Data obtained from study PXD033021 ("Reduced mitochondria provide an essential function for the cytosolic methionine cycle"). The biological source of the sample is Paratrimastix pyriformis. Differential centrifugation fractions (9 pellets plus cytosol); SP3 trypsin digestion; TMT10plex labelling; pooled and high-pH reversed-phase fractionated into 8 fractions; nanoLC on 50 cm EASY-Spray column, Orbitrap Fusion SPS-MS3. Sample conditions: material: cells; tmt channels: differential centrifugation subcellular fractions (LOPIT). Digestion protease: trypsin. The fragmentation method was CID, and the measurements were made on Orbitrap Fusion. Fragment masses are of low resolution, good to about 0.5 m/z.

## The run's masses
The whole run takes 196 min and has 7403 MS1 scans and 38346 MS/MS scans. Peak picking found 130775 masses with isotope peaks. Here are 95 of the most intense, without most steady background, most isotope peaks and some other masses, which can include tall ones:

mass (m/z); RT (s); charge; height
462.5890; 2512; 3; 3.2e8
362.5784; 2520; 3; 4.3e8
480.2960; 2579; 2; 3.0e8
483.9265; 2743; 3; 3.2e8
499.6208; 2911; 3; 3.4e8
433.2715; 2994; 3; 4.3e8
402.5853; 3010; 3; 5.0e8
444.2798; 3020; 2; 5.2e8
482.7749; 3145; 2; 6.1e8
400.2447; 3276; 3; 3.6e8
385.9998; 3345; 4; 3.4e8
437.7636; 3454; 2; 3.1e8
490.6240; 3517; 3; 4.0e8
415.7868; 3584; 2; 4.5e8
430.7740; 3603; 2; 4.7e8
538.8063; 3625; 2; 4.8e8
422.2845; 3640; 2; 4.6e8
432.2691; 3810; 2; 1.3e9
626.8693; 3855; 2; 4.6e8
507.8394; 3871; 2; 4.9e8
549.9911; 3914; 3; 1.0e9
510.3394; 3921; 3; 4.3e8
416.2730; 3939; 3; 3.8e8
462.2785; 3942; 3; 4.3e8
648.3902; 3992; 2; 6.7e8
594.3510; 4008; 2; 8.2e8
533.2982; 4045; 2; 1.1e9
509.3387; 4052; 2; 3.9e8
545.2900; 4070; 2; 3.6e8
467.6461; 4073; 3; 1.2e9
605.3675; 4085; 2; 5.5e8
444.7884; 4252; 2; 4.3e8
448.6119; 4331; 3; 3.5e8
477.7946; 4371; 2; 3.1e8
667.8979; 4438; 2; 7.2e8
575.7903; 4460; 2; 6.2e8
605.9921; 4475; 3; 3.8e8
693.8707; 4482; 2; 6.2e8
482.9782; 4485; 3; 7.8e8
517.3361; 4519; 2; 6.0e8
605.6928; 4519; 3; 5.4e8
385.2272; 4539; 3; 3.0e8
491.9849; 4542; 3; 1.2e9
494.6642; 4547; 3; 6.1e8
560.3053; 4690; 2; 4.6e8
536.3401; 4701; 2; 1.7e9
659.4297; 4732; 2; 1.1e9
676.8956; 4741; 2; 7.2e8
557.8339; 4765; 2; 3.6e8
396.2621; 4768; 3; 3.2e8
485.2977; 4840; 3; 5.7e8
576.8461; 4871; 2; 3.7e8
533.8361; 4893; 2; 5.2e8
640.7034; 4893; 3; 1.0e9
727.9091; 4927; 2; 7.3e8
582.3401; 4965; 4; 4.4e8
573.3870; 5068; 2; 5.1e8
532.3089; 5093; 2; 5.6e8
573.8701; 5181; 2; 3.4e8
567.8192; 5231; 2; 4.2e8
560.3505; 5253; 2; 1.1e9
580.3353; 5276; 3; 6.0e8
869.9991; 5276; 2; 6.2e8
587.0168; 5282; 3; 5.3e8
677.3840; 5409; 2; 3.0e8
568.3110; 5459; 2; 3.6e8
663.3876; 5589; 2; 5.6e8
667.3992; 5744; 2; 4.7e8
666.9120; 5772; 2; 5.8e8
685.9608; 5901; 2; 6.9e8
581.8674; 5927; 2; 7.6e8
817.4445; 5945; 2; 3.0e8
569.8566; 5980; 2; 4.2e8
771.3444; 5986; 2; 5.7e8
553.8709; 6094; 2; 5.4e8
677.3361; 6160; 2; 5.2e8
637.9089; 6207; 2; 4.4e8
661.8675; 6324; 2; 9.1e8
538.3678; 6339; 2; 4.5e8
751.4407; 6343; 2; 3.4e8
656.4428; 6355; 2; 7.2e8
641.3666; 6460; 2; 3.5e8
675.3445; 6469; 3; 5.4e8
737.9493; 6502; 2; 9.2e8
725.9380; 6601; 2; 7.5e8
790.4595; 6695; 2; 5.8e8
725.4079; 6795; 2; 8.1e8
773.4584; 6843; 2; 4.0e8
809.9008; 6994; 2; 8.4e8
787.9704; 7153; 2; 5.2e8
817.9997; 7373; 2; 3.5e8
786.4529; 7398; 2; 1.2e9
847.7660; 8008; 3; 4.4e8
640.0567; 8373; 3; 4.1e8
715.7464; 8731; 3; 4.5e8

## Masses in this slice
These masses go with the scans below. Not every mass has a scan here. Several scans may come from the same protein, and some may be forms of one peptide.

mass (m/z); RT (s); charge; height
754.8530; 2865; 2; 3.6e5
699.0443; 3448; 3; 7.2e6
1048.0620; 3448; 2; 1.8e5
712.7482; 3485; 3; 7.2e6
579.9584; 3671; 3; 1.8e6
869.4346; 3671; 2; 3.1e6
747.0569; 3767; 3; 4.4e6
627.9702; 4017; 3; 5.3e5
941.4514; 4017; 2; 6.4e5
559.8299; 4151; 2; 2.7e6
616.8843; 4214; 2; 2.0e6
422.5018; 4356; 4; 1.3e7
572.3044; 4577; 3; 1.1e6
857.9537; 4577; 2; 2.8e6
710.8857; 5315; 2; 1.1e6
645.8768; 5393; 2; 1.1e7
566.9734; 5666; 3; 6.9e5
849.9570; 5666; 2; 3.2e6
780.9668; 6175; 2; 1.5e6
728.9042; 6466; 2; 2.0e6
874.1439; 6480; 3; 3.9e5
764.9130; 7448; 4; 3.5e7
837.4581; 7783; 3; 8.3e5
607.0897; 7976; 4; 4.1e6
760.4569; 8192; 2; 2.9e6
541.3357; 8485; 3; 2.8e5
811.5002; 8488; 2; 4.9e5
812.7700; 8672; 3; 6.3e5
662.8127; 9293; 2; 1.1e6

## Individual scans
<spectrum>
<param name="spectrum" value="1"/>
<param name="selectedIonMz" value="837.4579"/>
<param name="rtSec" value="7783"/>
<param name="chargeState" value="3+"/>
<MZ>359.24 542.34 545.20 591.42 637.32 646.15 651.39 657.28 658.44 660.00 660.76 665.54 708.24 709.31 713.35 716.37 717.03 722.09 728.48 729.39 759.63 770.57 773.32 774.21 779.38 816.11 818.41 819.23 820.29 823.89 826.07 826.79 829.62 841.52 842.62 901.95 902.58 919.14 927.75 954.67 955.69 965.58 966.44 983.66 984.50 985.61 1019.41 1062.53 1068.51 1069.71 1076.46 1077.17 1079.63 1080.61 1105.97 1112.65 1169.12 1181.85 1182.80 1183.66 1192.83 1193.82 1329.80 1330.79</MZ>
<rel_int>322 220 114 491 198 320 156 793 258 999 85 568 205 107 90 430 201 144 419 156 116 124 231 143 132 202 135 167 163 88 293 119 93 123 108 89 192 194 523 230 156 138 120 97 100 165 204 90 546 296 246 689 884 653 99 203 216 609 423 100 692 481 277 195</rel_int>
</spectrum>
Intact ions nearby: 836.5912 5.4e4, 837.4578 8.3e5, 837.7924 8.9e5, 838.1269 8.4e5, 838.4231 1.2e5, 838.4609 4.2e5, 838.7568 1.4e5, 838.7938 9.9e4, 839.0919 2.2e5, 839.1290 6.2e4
Assigned peaks: none made
Putative peptide: unknown

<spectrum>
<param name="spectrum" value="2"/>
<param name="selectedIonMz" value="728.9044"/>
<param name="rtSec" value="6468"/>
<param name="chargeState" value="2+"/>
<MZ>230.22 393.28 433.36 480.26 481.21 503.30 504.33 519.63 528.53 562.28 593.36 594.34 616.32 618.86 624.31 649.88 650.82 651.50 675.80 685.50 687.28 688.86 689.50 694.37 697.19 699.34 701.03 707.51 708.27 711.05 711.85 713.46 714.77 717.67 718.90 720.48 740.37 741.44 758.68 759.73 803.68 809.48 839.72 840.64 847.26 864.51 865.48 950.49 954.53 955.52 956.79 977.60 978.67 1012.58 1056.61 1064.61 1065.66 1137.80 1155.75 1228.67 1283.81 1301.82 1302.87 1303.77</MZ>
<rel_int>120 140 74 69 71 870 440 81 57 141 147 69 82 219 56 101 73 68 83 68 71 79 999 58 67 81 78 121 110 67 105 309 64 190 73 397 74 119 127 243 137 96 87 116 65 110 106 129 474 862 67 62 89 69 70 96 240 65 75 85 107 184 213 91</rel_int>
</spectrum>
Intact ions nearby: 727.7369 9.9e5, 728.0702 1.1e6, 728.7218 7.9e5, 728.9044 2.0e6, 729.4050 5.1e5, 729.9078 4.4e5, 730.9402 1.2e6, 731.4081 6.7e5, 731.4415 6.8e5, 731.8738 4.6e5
Assigned peaks: y4 503.30, y7 864.51, y8 977.60, y9 1064.61, b1 393.28, b2 480.26, b3 593.36, b4 740.37, b6 954.53, y6-18 699.34, b3 iso1 594.34
Putative peptide: (tmt)-YSLFVDTVQR
Estimated confidence: 99%

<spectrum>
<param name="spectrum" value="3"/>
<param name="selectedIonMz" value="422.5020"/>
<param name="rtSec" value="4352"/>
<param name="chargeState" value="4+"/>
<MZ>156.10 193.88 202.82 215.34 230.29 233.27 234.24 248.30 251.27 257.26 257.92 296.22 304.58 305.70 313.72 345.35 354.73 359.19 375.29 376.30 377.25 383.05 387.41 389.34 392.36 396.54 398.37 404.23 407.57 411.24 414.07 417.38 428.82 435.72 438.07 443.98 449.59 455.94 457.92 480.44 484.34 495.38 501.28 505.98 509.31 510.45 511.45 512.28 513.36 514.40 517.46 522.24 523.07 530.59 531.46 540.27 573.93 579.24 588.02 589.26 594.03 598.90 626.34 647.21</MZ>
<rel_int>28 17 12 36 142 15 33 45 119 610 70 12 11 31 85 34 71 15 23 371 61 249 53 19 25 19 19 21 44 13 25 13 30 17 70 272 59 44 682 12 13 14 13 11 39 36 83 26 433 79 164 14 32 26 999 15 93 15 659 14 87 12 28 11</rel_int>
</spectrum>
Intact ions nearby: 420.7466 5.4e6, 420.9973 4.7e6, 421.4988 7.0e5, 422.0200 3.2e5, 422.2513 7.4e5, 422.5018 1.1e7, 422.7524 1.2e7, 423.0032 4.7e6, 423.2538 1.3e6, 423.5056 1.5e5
Assigned peaks: y1 376.30, y2 513.36, y2^2 257.26, y3 626.34, y3^2 313.72, y4^2 387.41, y5^2 455.94, y7^2 594.03, b2^2 251.27, b5^2 457.92, b6^2 531.46, b7^2 588.02, y1 iso1 377.25, y2 iso1 514.40
Putative peptide: (tmt)-RDYLHFIHK(tmt)
Estimated confidence: 99%

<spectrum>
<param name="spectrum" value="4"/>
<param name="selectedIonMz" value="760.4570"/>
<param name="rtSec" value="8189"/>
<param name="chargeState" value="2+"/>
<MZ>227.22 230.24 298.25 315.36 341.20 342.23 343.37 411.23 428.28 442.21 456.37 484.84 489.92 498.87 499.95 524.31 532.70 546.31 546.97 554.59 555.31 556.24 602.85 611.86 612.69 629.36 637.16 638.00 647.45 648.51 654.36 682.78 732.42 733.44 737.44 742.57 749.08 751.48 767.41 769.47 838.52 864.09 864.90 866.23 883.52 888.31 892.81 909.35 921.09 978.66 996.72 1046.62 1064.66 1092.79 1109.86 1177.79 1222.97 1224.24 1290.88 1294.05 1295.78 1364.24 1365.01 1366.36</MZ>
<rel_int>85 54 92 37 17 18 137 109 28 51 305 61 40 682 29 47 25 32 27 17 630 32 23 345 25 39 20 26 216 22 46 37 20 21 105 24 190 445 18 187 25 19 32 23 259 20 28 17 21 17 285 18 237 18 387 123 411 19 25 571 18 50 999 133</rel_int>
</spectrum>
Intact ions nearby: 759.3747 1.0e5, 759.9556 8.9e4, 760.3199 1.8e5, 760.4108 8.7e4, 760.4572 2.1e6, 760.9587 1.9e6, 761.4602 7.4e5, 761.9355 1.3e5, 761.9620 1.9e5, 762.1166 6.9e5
Assigned peaks: y2 227.22, y3 298.25, y4 411.23, y5 524.31, y10 1064.66, y11 1177.79, b1 343.37, b2 456.37, b4 654.36, b5 769.47, b6 883.52, b7 996.72, b8 1109.86, b9 1222.97, b10 1294.05, b11 1365.01, y7-18 733.44, y10-18 1046.62, b7-18 978.66, b8-17 1092.79, a1 315.36, a2 428.28
Putative peptide: (tmt)-ILPTDNLLLAAH
Estimated confidence: 99%

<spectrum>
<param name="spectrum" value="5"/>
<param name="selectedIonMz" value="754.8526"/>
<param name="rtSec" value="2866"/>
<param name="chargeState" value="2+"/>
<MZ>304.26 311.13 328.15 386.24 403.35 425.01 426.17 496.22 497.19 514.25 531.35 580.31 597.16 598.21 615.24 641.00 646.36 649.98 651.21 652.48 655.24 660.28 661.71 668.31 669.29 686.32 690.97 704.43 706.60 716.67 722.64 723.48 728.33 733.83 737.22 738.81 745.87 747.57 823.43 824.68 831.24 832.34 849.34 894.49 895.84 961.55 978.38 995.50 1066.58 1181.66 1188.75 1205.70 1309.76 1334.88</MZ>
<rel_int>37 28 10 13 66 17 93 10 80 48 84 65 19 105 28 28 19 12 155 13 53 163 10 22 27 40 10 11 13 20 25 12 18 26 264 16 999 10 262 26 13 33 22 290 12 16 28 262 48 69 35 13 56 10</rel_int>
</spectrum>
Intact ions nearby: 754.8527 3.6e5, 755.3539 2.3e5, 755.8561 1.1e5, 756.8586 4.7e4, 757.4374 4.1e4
Assigned peaks: y2 304.26, y3 403.35, y4 531.35, y5 660.28, y6 823.43, y7 894.49, y8 995.50, y9 1066.58, y10 1181.66, y11 1309.76, b5 514.25, b6 615.24, b7 686.32, b8 849.34, b9 978.38, b3-17 311.13, b4-17 426.17, b5-17 497.19, b6-17 598.21, b7-18 668.31, b7-17 669.29, b8-17 832.34, p-18^2 745.87
Putative peptide: QAQDATAYEQVER
Estimated confidence: 99%

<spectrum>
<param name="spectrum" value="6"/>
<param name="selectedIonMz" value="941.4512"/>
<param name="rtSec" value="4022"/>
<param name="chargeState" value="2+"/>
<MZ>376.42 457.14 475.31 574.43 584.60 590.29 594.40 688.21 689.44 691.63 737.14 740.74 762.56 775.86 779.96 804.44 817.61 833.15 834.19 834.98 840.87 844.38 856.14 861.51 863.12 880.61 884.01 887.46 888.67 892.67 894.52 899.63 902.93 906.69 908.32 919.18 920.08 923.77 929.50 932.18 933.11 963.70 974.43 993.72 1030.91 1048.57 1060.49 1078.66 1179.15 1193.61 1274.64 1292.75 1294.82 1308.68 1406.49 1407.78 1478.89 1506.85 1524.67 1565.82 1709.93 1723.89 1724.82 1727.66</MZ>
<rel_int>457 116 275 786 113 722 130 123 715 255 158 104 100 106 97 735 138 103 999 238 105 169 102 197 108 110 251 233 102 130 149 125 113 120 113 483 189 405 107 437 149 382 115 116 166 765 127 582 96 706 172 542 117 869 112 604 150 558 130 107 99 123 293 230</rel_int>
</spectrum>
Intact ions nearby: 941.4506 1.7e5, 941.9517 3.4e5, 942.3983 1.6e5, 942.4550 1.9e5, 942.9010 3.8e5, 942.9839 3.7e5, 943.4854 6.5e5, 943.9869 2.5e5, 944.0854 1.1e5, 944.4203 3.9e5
Assigned peaks: y3 574.43, y4 689.44, y5 804.44, y7 1048.57, y9 1292.75, y10 1407.78, y11 1478.89, y12 1565.82, b4 590.29, b7 963.70, b8 1078.66, b9 1193.61, b10 1308.68, b12 1506.85, y9-18 1274.64, b8-18 1060.49, y1 or a2 376.42, b3 or y2 475.31, p-18^2 932.18
Putative peptide: (tmt)-SSADEDEDDDVVK(tmt)
Estimated confidence: 99%

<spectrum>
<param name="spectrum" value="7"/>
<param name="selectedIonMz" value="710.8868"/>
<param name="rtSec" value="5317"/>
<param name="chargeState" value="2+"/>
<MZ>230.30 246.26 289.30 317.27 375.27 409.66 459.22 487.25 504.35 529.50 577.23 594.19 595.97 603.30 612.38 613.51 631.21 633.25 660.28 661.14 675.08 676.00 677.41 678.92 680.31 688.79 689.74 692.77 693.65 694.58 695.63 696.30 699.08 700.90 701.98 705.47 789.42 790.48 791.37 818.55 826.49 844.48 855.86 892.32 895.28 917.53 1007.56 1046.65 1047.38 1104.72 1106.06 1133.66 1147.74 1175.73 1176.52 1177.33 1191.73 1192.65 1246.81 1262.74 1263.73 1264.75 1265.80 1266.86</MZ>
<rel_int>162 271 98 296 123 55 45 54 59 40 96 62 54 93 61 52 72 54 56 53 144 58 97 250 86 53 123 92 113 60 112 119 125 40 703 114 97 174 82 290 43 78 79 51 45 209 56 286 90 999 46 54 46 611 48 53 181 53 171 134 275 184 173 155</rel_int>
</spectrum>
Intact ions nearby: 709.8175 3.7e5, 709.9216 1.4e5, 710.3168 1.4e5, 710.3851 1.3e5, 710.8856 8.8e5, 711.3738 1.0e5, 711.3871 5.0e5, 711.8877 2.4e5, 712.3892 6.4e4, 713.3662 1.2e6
Assigned peaks: y2 246.26, y3 375.27, y4 504.35, y5 603.30, y7 844.48, y8 1007.56, y9 1104.72, b1 317.27, b4 705.47, b5 818.55, b6 917.53, b7 1046.65, b8 1175.73, b9 1246.81, y4-17 487.25, y7-18 826.49, a1 289.30, a4 677.41, a8 1147.74, p-18^2 701.98
Putative peptide: (tmt)-SPYQLVEEAR
Estimated confidence: 99%

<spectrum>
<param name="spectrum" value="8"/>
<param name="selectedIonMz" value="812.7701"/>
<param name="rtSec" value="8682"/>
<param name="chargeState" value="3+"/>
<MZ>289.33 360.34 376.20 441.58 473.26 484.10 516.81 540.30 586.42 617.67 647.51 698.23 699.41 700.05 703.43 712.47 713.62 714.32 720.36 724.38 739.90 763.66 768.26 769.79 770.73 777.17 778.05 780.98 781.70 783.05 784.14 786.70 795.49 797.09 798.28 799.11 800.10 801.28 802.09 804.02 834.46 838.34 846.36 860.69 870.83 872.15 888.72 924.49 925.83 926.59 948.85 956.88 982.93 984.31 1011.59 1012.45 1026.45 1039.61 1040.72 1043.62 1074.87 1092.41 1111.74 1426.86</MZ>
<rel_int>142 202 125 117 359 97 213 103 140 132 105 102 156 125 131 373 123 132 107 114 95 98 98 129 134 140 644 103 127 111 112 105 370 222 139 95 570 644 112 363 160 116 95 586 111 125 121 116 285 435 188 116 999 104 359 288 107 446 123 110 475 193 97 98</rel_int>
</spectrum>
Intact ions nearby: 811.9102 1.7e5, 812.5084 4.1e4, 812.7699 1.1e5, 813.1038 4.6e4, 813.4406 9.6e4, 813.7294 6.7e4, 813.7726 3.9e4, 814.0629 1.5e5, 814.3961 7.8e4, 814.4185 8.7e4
Assigned peaks: y3 289.33, y4 360.34, y5 473.26, y6 586.42, y7 699.41, y8 770.73, y16^2 778.05, b6 698.23, b9 1011.59, b13^2 712.47, b19^2 982.93, b21^2 1074.87, b13-18^2 703.43, b17-18^2 860.69, b9 iso1 1012.45
Putative peptide: (tmt)-GPGAGEALEPDEAAATALLLAGGR
Estimated confidence: 90%

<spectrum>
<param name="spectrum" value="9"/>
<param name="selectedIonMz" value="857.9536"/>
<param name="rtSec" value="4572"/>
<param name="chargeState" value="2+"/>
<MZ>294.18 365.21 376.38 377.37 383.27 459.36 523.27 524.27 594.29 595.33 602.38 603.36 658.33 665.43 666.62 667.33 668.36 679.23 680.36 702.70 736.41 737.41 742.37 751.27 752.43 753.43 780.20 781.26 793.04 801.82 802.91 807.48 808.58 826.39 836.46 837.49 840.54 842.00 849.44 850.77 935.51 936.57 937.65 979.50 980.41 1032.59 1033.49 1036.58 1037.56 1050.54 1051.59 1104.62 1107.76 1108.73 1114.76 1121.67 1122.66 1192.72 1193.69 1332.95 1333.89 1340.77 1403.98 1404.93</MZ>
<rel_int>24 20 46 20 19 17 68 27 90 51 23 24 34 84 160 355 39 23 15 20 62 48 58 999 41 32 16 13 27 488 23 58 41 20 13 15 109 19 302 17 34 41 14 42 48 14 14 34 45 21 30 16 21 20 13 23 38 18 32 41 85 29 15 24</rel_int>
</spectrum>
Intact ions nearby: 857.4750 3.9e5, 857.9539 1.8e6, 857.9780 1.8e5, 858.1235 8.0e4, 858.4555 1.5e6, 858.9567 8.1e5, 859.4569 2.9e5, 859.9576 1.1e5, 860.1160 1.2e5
Assigned peaks: y1 376.38, y2 523.27, y3 594.29, y4 665.43, y5 736.41, y6 807.48, y7 935.51, y8 1036.58, y9 1107.76, y11^2 667.33, y13^2 751.27, y14^2 801.82, b7 679.23, b10 979.50, b11 1050.54, b12 1121.67, b3-18 294.18, b4-18 365.21, p-18^2 849.44, y2 iso1 524.27
Putative peptide: (ac)-ATPAPQATQAAAAM(ox)K(tmt)
Estimated confidence: 99%

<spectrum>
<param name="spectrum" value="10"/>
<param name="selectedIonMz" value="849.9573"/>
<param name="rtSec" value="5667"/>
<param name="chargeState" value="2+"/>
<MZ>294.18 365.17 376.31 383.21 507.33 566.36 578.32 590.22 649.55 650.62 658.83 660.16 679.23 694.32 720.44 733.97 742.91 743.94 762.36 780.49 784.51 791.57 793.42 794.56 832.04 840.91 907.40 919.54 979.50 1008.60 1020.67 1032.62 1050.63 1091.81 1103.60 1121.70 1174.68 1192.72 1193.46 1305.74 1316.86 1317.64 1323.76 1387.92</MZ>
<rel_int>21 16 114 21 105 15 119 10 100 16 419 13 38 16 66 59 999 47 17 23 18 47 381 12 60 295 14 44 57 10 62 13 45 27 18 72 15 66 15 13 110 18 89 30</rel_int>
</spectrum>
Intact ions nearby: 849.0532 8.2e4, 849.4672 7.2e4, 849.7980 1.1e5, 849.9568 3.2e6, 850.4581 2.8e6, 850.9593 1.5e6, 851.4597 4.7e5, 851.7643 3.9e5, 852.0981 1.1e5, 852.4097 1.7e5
Compared with scan 9, this peptide measures about 15.99 Da lighter. Recurring here: scan 9's b7, b10, b11, b12 and y1. Shifted by that mass: scan 9's y2 to 507.33, y3 to 578.32, y4 to 649.55, y5 to 720.44, y6 to 791.57.
Assigned peaks: y1 376.31, y2 507.33, y3 578.32, y4 649.55, y5 720.44, y6 791.57, y7 919.54, y8 1020.67, y9 1091.81, y11 1316.86, y11^2 658.83, y12 1387.92, y13^2 742.91, y14^2 793.42, b4 383.21, b7 679.23, b8 780.49, b10 979.50, b11 1050.63, b12 1121.70, b13 1192.72, b14 1323.76, y13-18^2 733.97, b3-18 294.18, b11-18 1032.62, b14-18 1305.74, p-18^2 840.91, y4 iso1 650.62
Putative peptide: (ac)-ATPAPQATQAAAAMK(tmt)
Estimated confidence: 99%

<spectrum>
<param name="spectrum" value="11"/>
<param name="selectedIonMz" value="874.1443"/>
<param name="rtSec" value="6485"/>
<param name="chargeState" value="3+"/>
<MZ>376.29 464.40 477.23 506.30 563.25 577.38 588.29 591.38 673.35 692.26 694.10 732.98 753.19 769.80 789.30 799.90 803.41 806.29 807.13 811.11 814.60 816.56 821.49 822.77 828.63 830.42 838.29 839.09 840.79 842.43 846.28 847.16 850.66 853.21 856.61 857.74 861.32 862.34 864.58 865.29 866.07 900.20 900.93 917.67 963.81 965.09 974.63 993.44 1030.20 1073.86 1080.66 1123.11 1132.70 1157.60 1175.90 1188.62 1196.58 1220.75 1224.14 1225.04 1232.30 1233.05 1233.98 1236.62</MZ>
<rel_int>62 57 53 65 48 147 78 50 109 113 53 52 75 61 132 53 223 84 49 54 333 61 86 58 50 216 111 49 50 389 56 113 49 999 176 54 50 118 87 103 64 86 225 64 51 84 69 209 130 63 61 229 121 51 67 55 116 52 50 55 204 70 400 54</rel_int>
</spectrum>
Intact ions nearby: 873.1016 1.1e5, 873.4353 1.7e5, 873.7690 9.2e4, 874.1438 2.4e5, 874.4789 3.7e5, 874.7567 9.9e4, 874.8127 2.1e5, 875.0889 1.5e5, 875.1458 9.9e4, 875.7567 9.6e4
Assigned peaks: y1 376.29, y4 673.35, y12^2 814.60, y14^2 900.93, y15^2 965.09, b2 464.40, b3 563.25, b4 692.26, b5 821.49, b7 993.44, b13^2 816.56, b15^2 974.63, y8-17 1157.60, b5-18 803.41
Putative peptide: (tmt)-FSVEEGDQVIIGQC(cam)RPLSK(tmt)
Estimated confidence: 99%

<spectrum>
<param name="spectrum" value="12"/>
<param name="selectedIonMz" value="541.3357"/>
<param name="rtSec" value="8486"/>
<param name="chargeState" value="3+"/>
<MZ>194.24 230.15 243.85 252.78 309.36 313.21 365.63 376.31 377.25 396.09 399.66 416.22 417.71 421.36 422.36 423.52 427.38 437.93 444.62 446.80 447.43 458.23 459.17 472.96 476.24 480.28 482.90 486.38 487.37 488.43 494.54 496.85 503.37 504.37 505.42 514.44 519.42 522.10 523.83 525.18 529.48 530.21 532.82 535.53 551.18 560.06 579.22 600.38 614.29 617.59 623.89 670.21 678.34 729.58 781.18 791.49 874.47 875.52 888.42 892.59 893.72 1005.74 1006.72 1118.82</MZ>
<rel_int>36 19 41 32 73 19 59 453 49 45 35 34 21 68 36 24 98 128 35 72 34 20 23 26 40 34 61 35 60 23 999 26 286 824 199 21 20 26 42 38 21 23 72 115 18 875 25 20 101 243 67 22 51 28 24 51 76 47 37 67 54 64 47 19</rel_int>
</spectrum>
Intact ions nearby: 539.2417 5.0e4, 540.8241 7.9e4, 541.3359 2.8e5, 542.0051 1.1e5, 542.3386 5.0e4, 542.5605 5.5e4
Assigned peaks: y1 376.31, y2 504.37, y3 617.59, y6^2 472.96, b3 579.22, b4 678.34, b5 791.49, b6 892.59, b6^2 446.80, b7 1005.74, b7^2 503.37, b8 1118.82, b8^2 560.06, y2-18 486.38, y2-17 487.37, y3-17 600.38, b6-18^2 437.93, b7-18^2 494.54, p-18^3 535.53, y1 iso1 377.25, y2-17 iso1 488.43, y2 iso1 505.42, b7 iso1 1006.72
Putative peptide: (tmt)-AYDVLTLLQK(tmt)
Estimated confidence: 99%

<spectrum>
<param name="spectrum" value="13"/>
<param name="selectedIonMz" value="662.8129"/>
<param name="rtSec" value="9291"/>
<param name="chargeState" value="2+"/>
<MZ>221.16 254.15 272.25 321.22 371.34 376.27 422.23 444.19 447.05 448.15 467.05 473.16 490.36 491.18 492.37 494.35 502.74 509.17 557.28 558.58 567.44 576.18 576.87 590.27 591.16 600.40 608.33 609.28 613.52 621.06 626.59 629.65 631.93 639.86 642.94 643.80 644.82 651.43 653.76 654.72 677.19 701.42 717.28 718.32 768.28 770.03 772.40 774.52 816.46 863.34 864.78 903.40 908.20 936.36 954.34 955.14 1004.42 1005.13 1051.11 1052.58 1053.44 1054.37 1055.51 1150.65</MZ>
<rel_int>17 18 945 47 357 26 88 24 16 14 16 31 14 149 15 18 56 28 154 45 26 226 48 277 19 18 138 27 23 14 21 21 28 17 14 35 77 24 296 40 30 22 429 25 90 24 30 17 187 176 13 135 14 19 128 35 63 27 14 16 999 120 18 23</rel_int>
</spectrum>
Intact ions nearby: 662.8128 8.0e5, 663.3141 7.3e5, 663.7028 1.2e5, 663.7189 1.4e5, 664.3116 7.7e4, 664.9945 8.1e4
Assigned peaks: y2 272.25, y3 371.34, y4 557.28, y5 717.28, y6 816.46, y7 903.40, y8 1004.42, y8^2 502.74, y9^2 576.18, b2 321.22, b3 422.23, b4 509.17, b5 608.33, b6 768.28, b7 954.34, b8 1053.44, b9 1150.65, b4-18 491.18, b5-18 590.27, p-18^2 653.76, b4-18 iso1 492.37, b5-18 iso1 591.16, b5 iso1 609.28, y5 iso1 718.32, b8 iso1 1054.37
Putative peptide: (ac)-MFTSVC(cam)WVPR
Estimated confidence: 99%

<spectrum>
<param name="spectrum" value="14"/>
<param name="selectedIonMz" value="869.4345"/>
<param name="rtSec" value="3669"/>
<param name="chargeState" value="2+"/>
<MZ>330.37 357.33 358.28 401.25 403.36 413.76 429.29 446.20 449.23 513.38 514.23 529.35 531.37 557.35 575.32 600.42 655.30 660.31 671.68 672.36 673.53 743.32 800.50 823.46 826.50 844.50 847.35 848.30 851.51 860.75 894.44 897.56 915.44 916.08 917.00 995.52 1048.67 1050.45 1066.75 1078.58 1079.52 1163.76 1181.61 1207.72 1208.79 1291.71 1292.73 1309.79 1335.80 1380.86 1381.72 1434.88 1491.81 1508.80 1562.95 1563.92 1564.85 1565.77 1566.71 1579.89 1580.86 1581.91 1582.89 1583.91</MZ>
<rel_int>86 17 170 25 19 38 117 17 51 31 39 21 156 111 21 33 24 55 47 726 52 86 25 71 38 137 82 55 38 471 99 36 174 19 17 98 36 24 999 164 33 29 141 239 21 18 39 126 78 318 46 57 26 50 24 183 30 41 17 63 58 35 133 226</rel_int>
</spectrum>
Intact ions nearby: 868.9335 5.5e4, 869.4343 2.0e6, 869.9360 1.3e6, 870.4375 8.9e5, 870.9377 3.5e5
Against scan 5, the neutral mass is about 229.16 Da heavier. Recurring here: that scan's y4, y5, y6, y7, y8, y9, y10 and y11. Moved by the same mass: scan 5's b5 to 743.32, b6 to 844.50, b7 to 915.44, b8 to 1078.58, b9 to 1207.72.
Assigned peaks: y3 403.36, y4 531.37, y5 660.31, y6 823.46, y7 894.44, y8 995.52, y9 1066.75, y10 1181.61, y11 1309.79, y12 1380.86, b1 358.28, b2 429.29, b3 557.35, b4 672.36, b5 743.32, b6 844.50, b7 915.44, b8 1078.58, b9 1207.72, b10 1335.80, b11 1434.88, b12 1563.92, y4-18 513.38, y4-17 514.23, y9-18 1048.67, y11-18 1291.71, y11-17 1292.73, b6-18 826.50, b7-18 897.56, a1 330.37, a2 401.25, a3 529.35, p-18^2 860.75, b4 iso1 673.53, b8 iso1 1079.52, b9 iso1 1208.79, y12 iso1 1381.72, b12 iso1 1564.85
Putative peptide: (tmt)-QAQDATAYEQVER
Estimated confidence: 99%

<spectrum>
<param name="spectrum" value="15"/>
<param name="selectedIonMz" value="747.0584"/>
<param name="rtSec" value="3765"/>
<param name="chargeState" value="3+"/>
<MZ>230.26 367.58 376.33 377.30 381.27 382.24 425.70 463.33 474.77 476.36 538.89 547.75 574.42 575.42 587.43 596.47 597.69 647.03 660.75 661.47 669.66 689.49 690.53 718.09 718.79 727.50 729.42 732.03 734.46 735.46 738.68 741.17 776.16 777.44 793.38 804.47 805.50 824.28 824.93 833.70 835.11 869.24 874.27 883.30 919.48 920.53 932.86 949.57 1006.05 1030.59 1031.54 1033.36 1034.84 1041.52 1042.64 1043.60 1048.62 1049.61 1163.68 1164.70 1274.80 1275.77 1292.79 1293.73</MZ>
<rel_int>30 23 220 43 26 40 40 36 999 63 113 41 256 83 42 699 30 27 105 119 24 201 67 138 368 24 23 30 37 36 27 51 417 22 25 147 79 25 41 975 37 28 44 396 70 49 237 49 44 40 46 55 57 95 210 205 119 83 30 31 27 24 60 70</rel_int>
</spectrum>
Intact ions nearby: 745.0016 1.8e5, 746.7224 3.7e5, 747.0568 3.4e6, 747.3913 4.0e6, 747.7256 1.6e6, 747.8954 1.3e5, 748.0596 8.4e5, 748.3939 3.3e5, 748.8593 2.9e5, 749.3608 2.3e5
Relative to scan 6, the neutral mass is about 357.27 Da heavier. The peaks in common include scan 6's y3, y4 and y5.
Assigned peaks: y1 376.33, y3 574.42, y4 689.49, y5 804.47, y6 919.48, y8 1163.68, y9^2 647.03, b1 587.43, b3^2 381.27, b5^2 474.77, b6^2 538.89, b7^2 596.47, b8^2 660.75, b9^2 718.79, b10^2 776.16, b11^2 833.70, b12^2 883.30, b13^2 932.86, y7-18 1030.59, y7-17 1031.54, y7 or a6 1048.62, y1 iso1 377.30, y3 iso1 575.42, y4 iso1 690.53, y5 iso1 805.50, y6 iso1 920.53
Putative peptide: (tmt)-K(tmt)SSADEDEDDDVVK(tmt)
Estimated confidence: 99%

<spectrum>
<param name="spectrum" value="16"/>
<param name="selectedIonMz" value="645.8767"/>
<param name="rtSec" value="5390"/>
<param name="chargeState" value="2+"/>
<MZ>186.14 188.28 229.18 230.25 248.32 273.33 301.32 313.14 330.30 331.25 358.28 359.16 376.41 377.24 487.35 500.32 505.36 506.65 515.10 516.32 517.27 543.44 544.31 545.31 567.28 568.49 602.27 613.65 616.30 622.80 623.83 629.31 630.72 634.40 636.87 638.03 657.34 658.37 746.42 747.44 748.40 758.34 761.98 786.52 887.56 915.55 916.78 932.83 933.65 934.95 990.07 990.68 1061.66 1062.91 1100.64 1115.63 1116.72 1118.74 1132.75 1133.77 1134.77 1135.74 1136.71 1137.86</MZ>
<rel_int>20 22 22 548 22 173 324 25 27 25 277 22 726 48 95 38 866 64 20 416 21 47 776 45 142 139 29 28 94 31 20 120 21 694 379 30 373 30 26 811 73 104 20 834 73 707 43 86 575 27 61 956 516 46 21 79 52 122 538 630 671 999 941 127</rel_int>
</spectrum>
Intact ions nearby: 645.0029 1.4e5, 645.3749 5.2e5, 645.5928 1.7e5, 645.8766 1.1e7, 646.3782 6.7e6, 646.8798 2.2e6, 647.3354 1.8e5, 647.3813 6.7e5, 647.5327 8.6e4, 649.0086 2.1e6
Assigned peaks: y1 376.41, y2 505.36, y3 634.40, y4 747.44, y5 933.65, y6 990.68, b1 301.32, b2 358.28, b3 544.31, b4 657.34, b5 786.52, b6 915.55, y2-18 487.35, y3-18 616.30, a1 273.33, a2 330.30, a3 516.32, a4 629.31, a6 887.56, p-18^2 636.87, b2 iso1 359.16, y1 iso1 377.24, b3 iso1 545.31, b4 iso1 658.37, y4 iso1 748.40
Putative peptide: (tmt)-AGWLEEK(tmt)
Estimated confidence: 99%

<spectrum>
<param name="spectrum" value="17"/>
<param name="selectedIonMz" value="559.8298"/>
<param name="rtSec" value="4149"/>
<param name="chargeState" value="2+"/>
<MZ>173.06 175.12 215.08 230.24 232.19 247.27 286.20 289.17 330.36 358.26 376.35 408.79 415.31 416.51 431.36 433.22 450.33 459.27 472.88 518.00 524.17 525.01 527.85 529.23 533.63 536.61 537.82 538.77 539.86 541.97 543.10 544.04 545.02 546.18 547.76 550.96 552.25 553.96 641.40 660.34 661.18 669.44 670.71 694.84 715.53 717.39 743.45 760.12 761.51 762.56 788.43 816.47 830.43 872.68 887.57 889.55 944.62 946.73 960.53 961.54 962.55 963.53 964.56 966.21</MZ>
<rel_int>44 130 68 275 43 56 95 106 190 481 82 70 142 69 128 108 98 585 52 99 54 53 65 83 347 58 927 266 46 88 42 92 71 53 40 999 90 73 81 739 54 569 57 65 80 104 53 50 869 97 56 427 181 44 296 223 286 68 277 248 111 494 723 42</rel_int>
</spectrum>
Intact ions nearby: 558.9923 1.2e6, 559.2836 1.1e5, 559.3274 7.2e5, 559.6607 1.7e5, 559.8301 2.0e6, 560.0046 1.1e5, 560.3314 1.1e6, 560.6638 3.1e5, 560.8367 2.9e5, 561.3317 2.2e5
Assigned peaks: y1 175.12, y2 232.19, y4 450.33, y6 660.34, y7 761.51, b1 358.26, b2 459.27, b4 669.44, b5 816.47, b6 887.57, b7 944.62, y2-17 215.08, y3-17 286.20, y4-17 433.22, y7-18 743.45, a1 330.36, a2 431.36, a4 641.40, p-18^2 550.96, y6 iso1 661.18, y7 iso1 762.56
Putative peptide: (tmt)-QTPIFAGR
Estimated confidence: 99%

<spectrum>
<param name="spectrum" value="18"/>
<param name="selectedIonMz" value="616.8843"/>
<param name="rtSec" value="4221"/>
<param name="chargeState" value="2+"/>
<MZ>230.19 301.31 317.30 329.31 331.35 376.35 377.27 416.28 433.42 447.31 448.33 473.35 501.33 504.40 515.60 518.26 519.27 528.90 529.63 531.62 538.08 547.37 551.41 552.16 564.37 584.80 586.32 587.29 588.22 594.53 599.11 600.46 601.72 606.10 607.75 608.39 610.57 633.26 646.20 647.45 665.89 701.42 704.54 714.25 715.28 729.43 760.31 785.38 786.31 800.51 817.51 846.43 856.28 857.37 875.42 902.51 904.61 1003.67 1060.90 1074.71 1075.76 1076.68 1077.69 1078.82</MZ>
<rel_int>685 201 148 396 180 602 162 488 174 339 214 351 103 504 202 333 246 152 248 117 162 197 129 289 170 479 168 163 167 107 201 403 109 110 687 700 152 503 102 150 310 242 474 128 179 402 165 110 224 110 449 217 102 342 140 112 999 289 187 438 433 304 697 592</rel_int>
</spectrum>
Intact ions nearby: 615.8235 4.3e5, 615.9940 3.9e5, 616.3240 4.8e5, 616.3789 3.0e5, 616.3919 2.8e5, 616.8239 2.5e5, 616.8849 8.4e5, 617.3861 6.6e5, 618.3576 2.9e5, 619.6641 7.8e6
Assigned peaks: y1 376.35, y2 504.40, y4 704.54, y5 817.51, y6 904.61, b1 329.31, b2 416.28, b4 600.46, b5 729.43, y5-17 800.51, a1 301.31, a3 501.33, p-18^2 607.75, y1 iso1 377.27
Putative peptide: (tmt)-VSLAEQK(tmt)
Estimated confidence: 99%

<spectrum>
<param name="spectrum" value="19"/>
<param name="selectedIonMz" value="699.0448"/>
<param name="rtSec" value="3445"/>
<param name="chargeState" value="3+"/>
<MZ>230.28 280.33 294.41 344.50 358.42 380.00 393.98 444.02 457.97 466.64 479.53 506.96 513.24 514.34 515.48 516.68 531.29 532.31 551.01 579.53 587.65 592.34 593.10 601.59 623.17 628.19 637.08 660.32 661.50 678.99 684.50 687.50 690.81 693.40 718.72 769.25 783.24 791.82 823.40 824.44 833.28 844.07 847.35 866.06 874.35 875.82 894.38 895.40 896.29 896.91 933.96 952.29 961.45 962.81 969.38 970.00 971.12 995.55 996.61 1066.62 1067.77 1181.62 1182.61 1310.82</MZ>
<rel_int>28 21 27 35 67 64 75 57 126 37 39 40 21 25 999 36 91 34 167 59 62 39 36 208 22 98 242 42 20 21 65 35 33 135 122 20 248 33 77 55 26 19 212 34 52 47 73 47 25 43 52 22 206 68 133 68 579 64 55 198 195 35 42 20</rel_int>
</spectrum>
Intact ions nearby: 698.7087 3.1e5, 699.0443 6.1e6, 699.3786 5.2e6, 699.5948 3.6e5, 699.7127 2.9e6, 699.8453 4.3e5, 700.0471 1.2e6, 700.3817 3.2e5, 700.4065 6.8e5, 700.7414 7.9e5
Against scan 14, the neutral mass is about 357.26 Da heavier. The peaks in common include scan 14's y4, y5, y6, y7, y8, y9 and y10.
Assigned peaks: y4 531.29, y5 660.32, y6 823.40, y7 894.38, y8 995.55, y9 1066.62, y10 1181.62, y12^2 690.81, b1^2 294.41, b2^2 358.42, b4^2 457.97, b5^2 515.48, b6^2 551.01, b7^2 601.59, b8^2 637.08, b9^2 718.72, b10^2 783.24, b11^2 847.35, b13^2 961.45, y4-18 513.24, y4-17 514.34, a2 687.50, p-18^3 693.40, y4 iso1 532.31, y5 iso1 661.50, y7 iso1 895.40
Putative peptide: (tmt)-K(tmt)QAQDATAYEQVER
Estimated confidence: 99%

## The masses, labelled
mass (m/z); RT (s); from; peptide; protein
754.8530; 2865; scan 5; QAQDATAYEQVER; 40S ribosomal protein S11 (A0ABQ8UUB4)
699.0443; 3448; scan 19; (tmt)-K(tmt)QAQDATAYEQVER; 40S ribosomal protein S11 (A0ABQ8UUB4)
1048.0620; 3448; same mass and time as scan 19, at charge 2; (tmt)-K(tmt)QAQDATAYEQVER; 40S ribosomal protein S11 (A0ABQ8UUB4)
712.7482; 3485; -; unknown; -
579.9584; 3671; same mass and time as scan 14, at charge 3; (tmt)-QAQDATAYEQVER; 40S ribosomal protein S11 (A0ABQ8UUB4)
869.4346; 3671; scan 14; (tmt)-QAQDATAYEQVER; 40S ribosomal protein S11 (A0ABQ8UUB4)
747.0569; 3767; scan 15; (tmt)-K(tmt)SSADEDEDDDVVK(tmt); Periodic tryptophan protein 1 (A0ABQ8UIM8)
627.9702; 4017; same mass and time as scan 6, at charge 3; (tmt)-SSADEDEDDDVVK(tmt); Periodic tryptophan protein 1 (A0ABQ8UIM8)
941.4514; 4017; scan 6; (tmt)-SSADEDEDDDVVK(tmt); Periodic tryptophan protein 1 (A0ABQ8UIM8)
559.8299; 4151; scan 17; (tmt)-QTPIFAGR; 40S ribosomal protein S11 (A0ABQ8UUB4)
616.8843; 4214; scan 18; (tmt)-VSLAEQK(tmt); Transcription initiation factor TFIID subunit 15 (A0ABQ8ULV8)
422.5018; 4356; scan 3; (tmt)-RDYLHFIHK(tmt); 40S ribosomal protein S11 (A0ABQ8UUB4)
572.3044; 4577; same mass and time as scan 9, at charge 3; (ac)-ATPAPQATQAAAAM(ox)K(tmt); 40S ribosomal protein S11 (A0ABQ8UUB4)
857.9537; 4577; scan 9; (ac)-ATPAPQATQAAAAM(ox)K(tmt); 40S ribosomal protein S11 (A0ABQ8UUB4)
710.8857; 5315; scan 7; (tmt)-SPYQLVEEAR; Calpain catalytic domain-containing protein (A0ABQ8UQ48)
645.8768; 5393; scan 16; (tmt)-AGWLEEK(tmt); Transcription initiation factor TFIID subunit 15 (A0ABQ8ULV8)
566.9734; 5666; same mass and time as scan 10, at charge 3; (ac)-ATPAPQATQAAAAMK(tmt); 40S ribosomal protein S11 (A0ABQ8UUB4)
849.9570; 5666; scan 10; (ac)-ATPAPQATQAAAAMK(tmt); 40S ribosomal protein S11 (A0ABQ8UUB4)
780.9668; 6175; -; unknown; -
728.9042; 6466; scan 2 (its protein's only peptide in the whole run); (tmt)-YSLFVDTVQR; R3H domain protein (A0ABQ8UMC2) (rests on one peptide)
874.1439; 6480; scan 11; (tmt)-FSVEEGDQVIIGQC(cam)RPLSK(tmt); 40S ribosomal protein S11 (A0ABQ8UUB4)
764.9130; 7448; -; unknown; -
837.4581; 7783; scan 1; unknown; -
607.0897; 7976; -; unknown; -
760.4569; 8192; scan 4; (tmt)-ILPTDNLLLAAH; Periodic tryptophan protein 1 (A0ABQ8UIM8)
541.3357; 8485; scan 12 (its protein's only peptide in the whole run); (tmt)-AYDVLTLLQK(tmt); non-specific serine/threonine protein kinase (A0ABQ8US70) (rests on one peptide)
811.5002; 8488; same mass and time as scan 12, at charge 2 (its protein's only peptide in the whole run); (tmt)-AYDVLTLLQK(tmt); non-specific serine/threonine protein kinase (A0ABQ8US70) (rests on one peptide)
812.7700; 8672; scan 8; (tmt)-GPGAGEALEPDEAAATALLLAGGR; Calpain catalytic domain-containing protein (A0ABQ8UQ48)
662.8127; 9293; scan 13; (ac)-MFTSVC(cam)WVPR; Periodic tryptophan protein 1 (A0ABQ8UIM8)

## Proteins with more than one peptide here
- Scans 3, 5, 9, 10, 11, 14, 17 and 19: 6 peptides of 40S ribosomal protein S11 (PAPYR_2802, A0ABQ8UUB4). These scans cover residues 2-29, 34-41, 110-118 and 137-155 of its 177 residues.
- Scans 4, 6, 13 and 15: 4 peptides of Periodic tryptophan protein 1 (PAPYR_5150, A0ABQ8UIM8). These scans cover residues 1-10, 59-72 and 114-125 of its 497 residues.
- Scans 7 and 8: 2 peptides of Calpain catalytic domain-containing protein (PAPYR_2331, A0ABQ8UQ48). These scans cover residues 448-457 and 1040-1063 of its 1202 residues.
- Scans 16 and 18: 2 peptides of Transcription initiation factor TFIID subunit 15 (PAPYR_3551, A0ABQ8ULV8). These scans cover residues 86-99 of its 279 residues.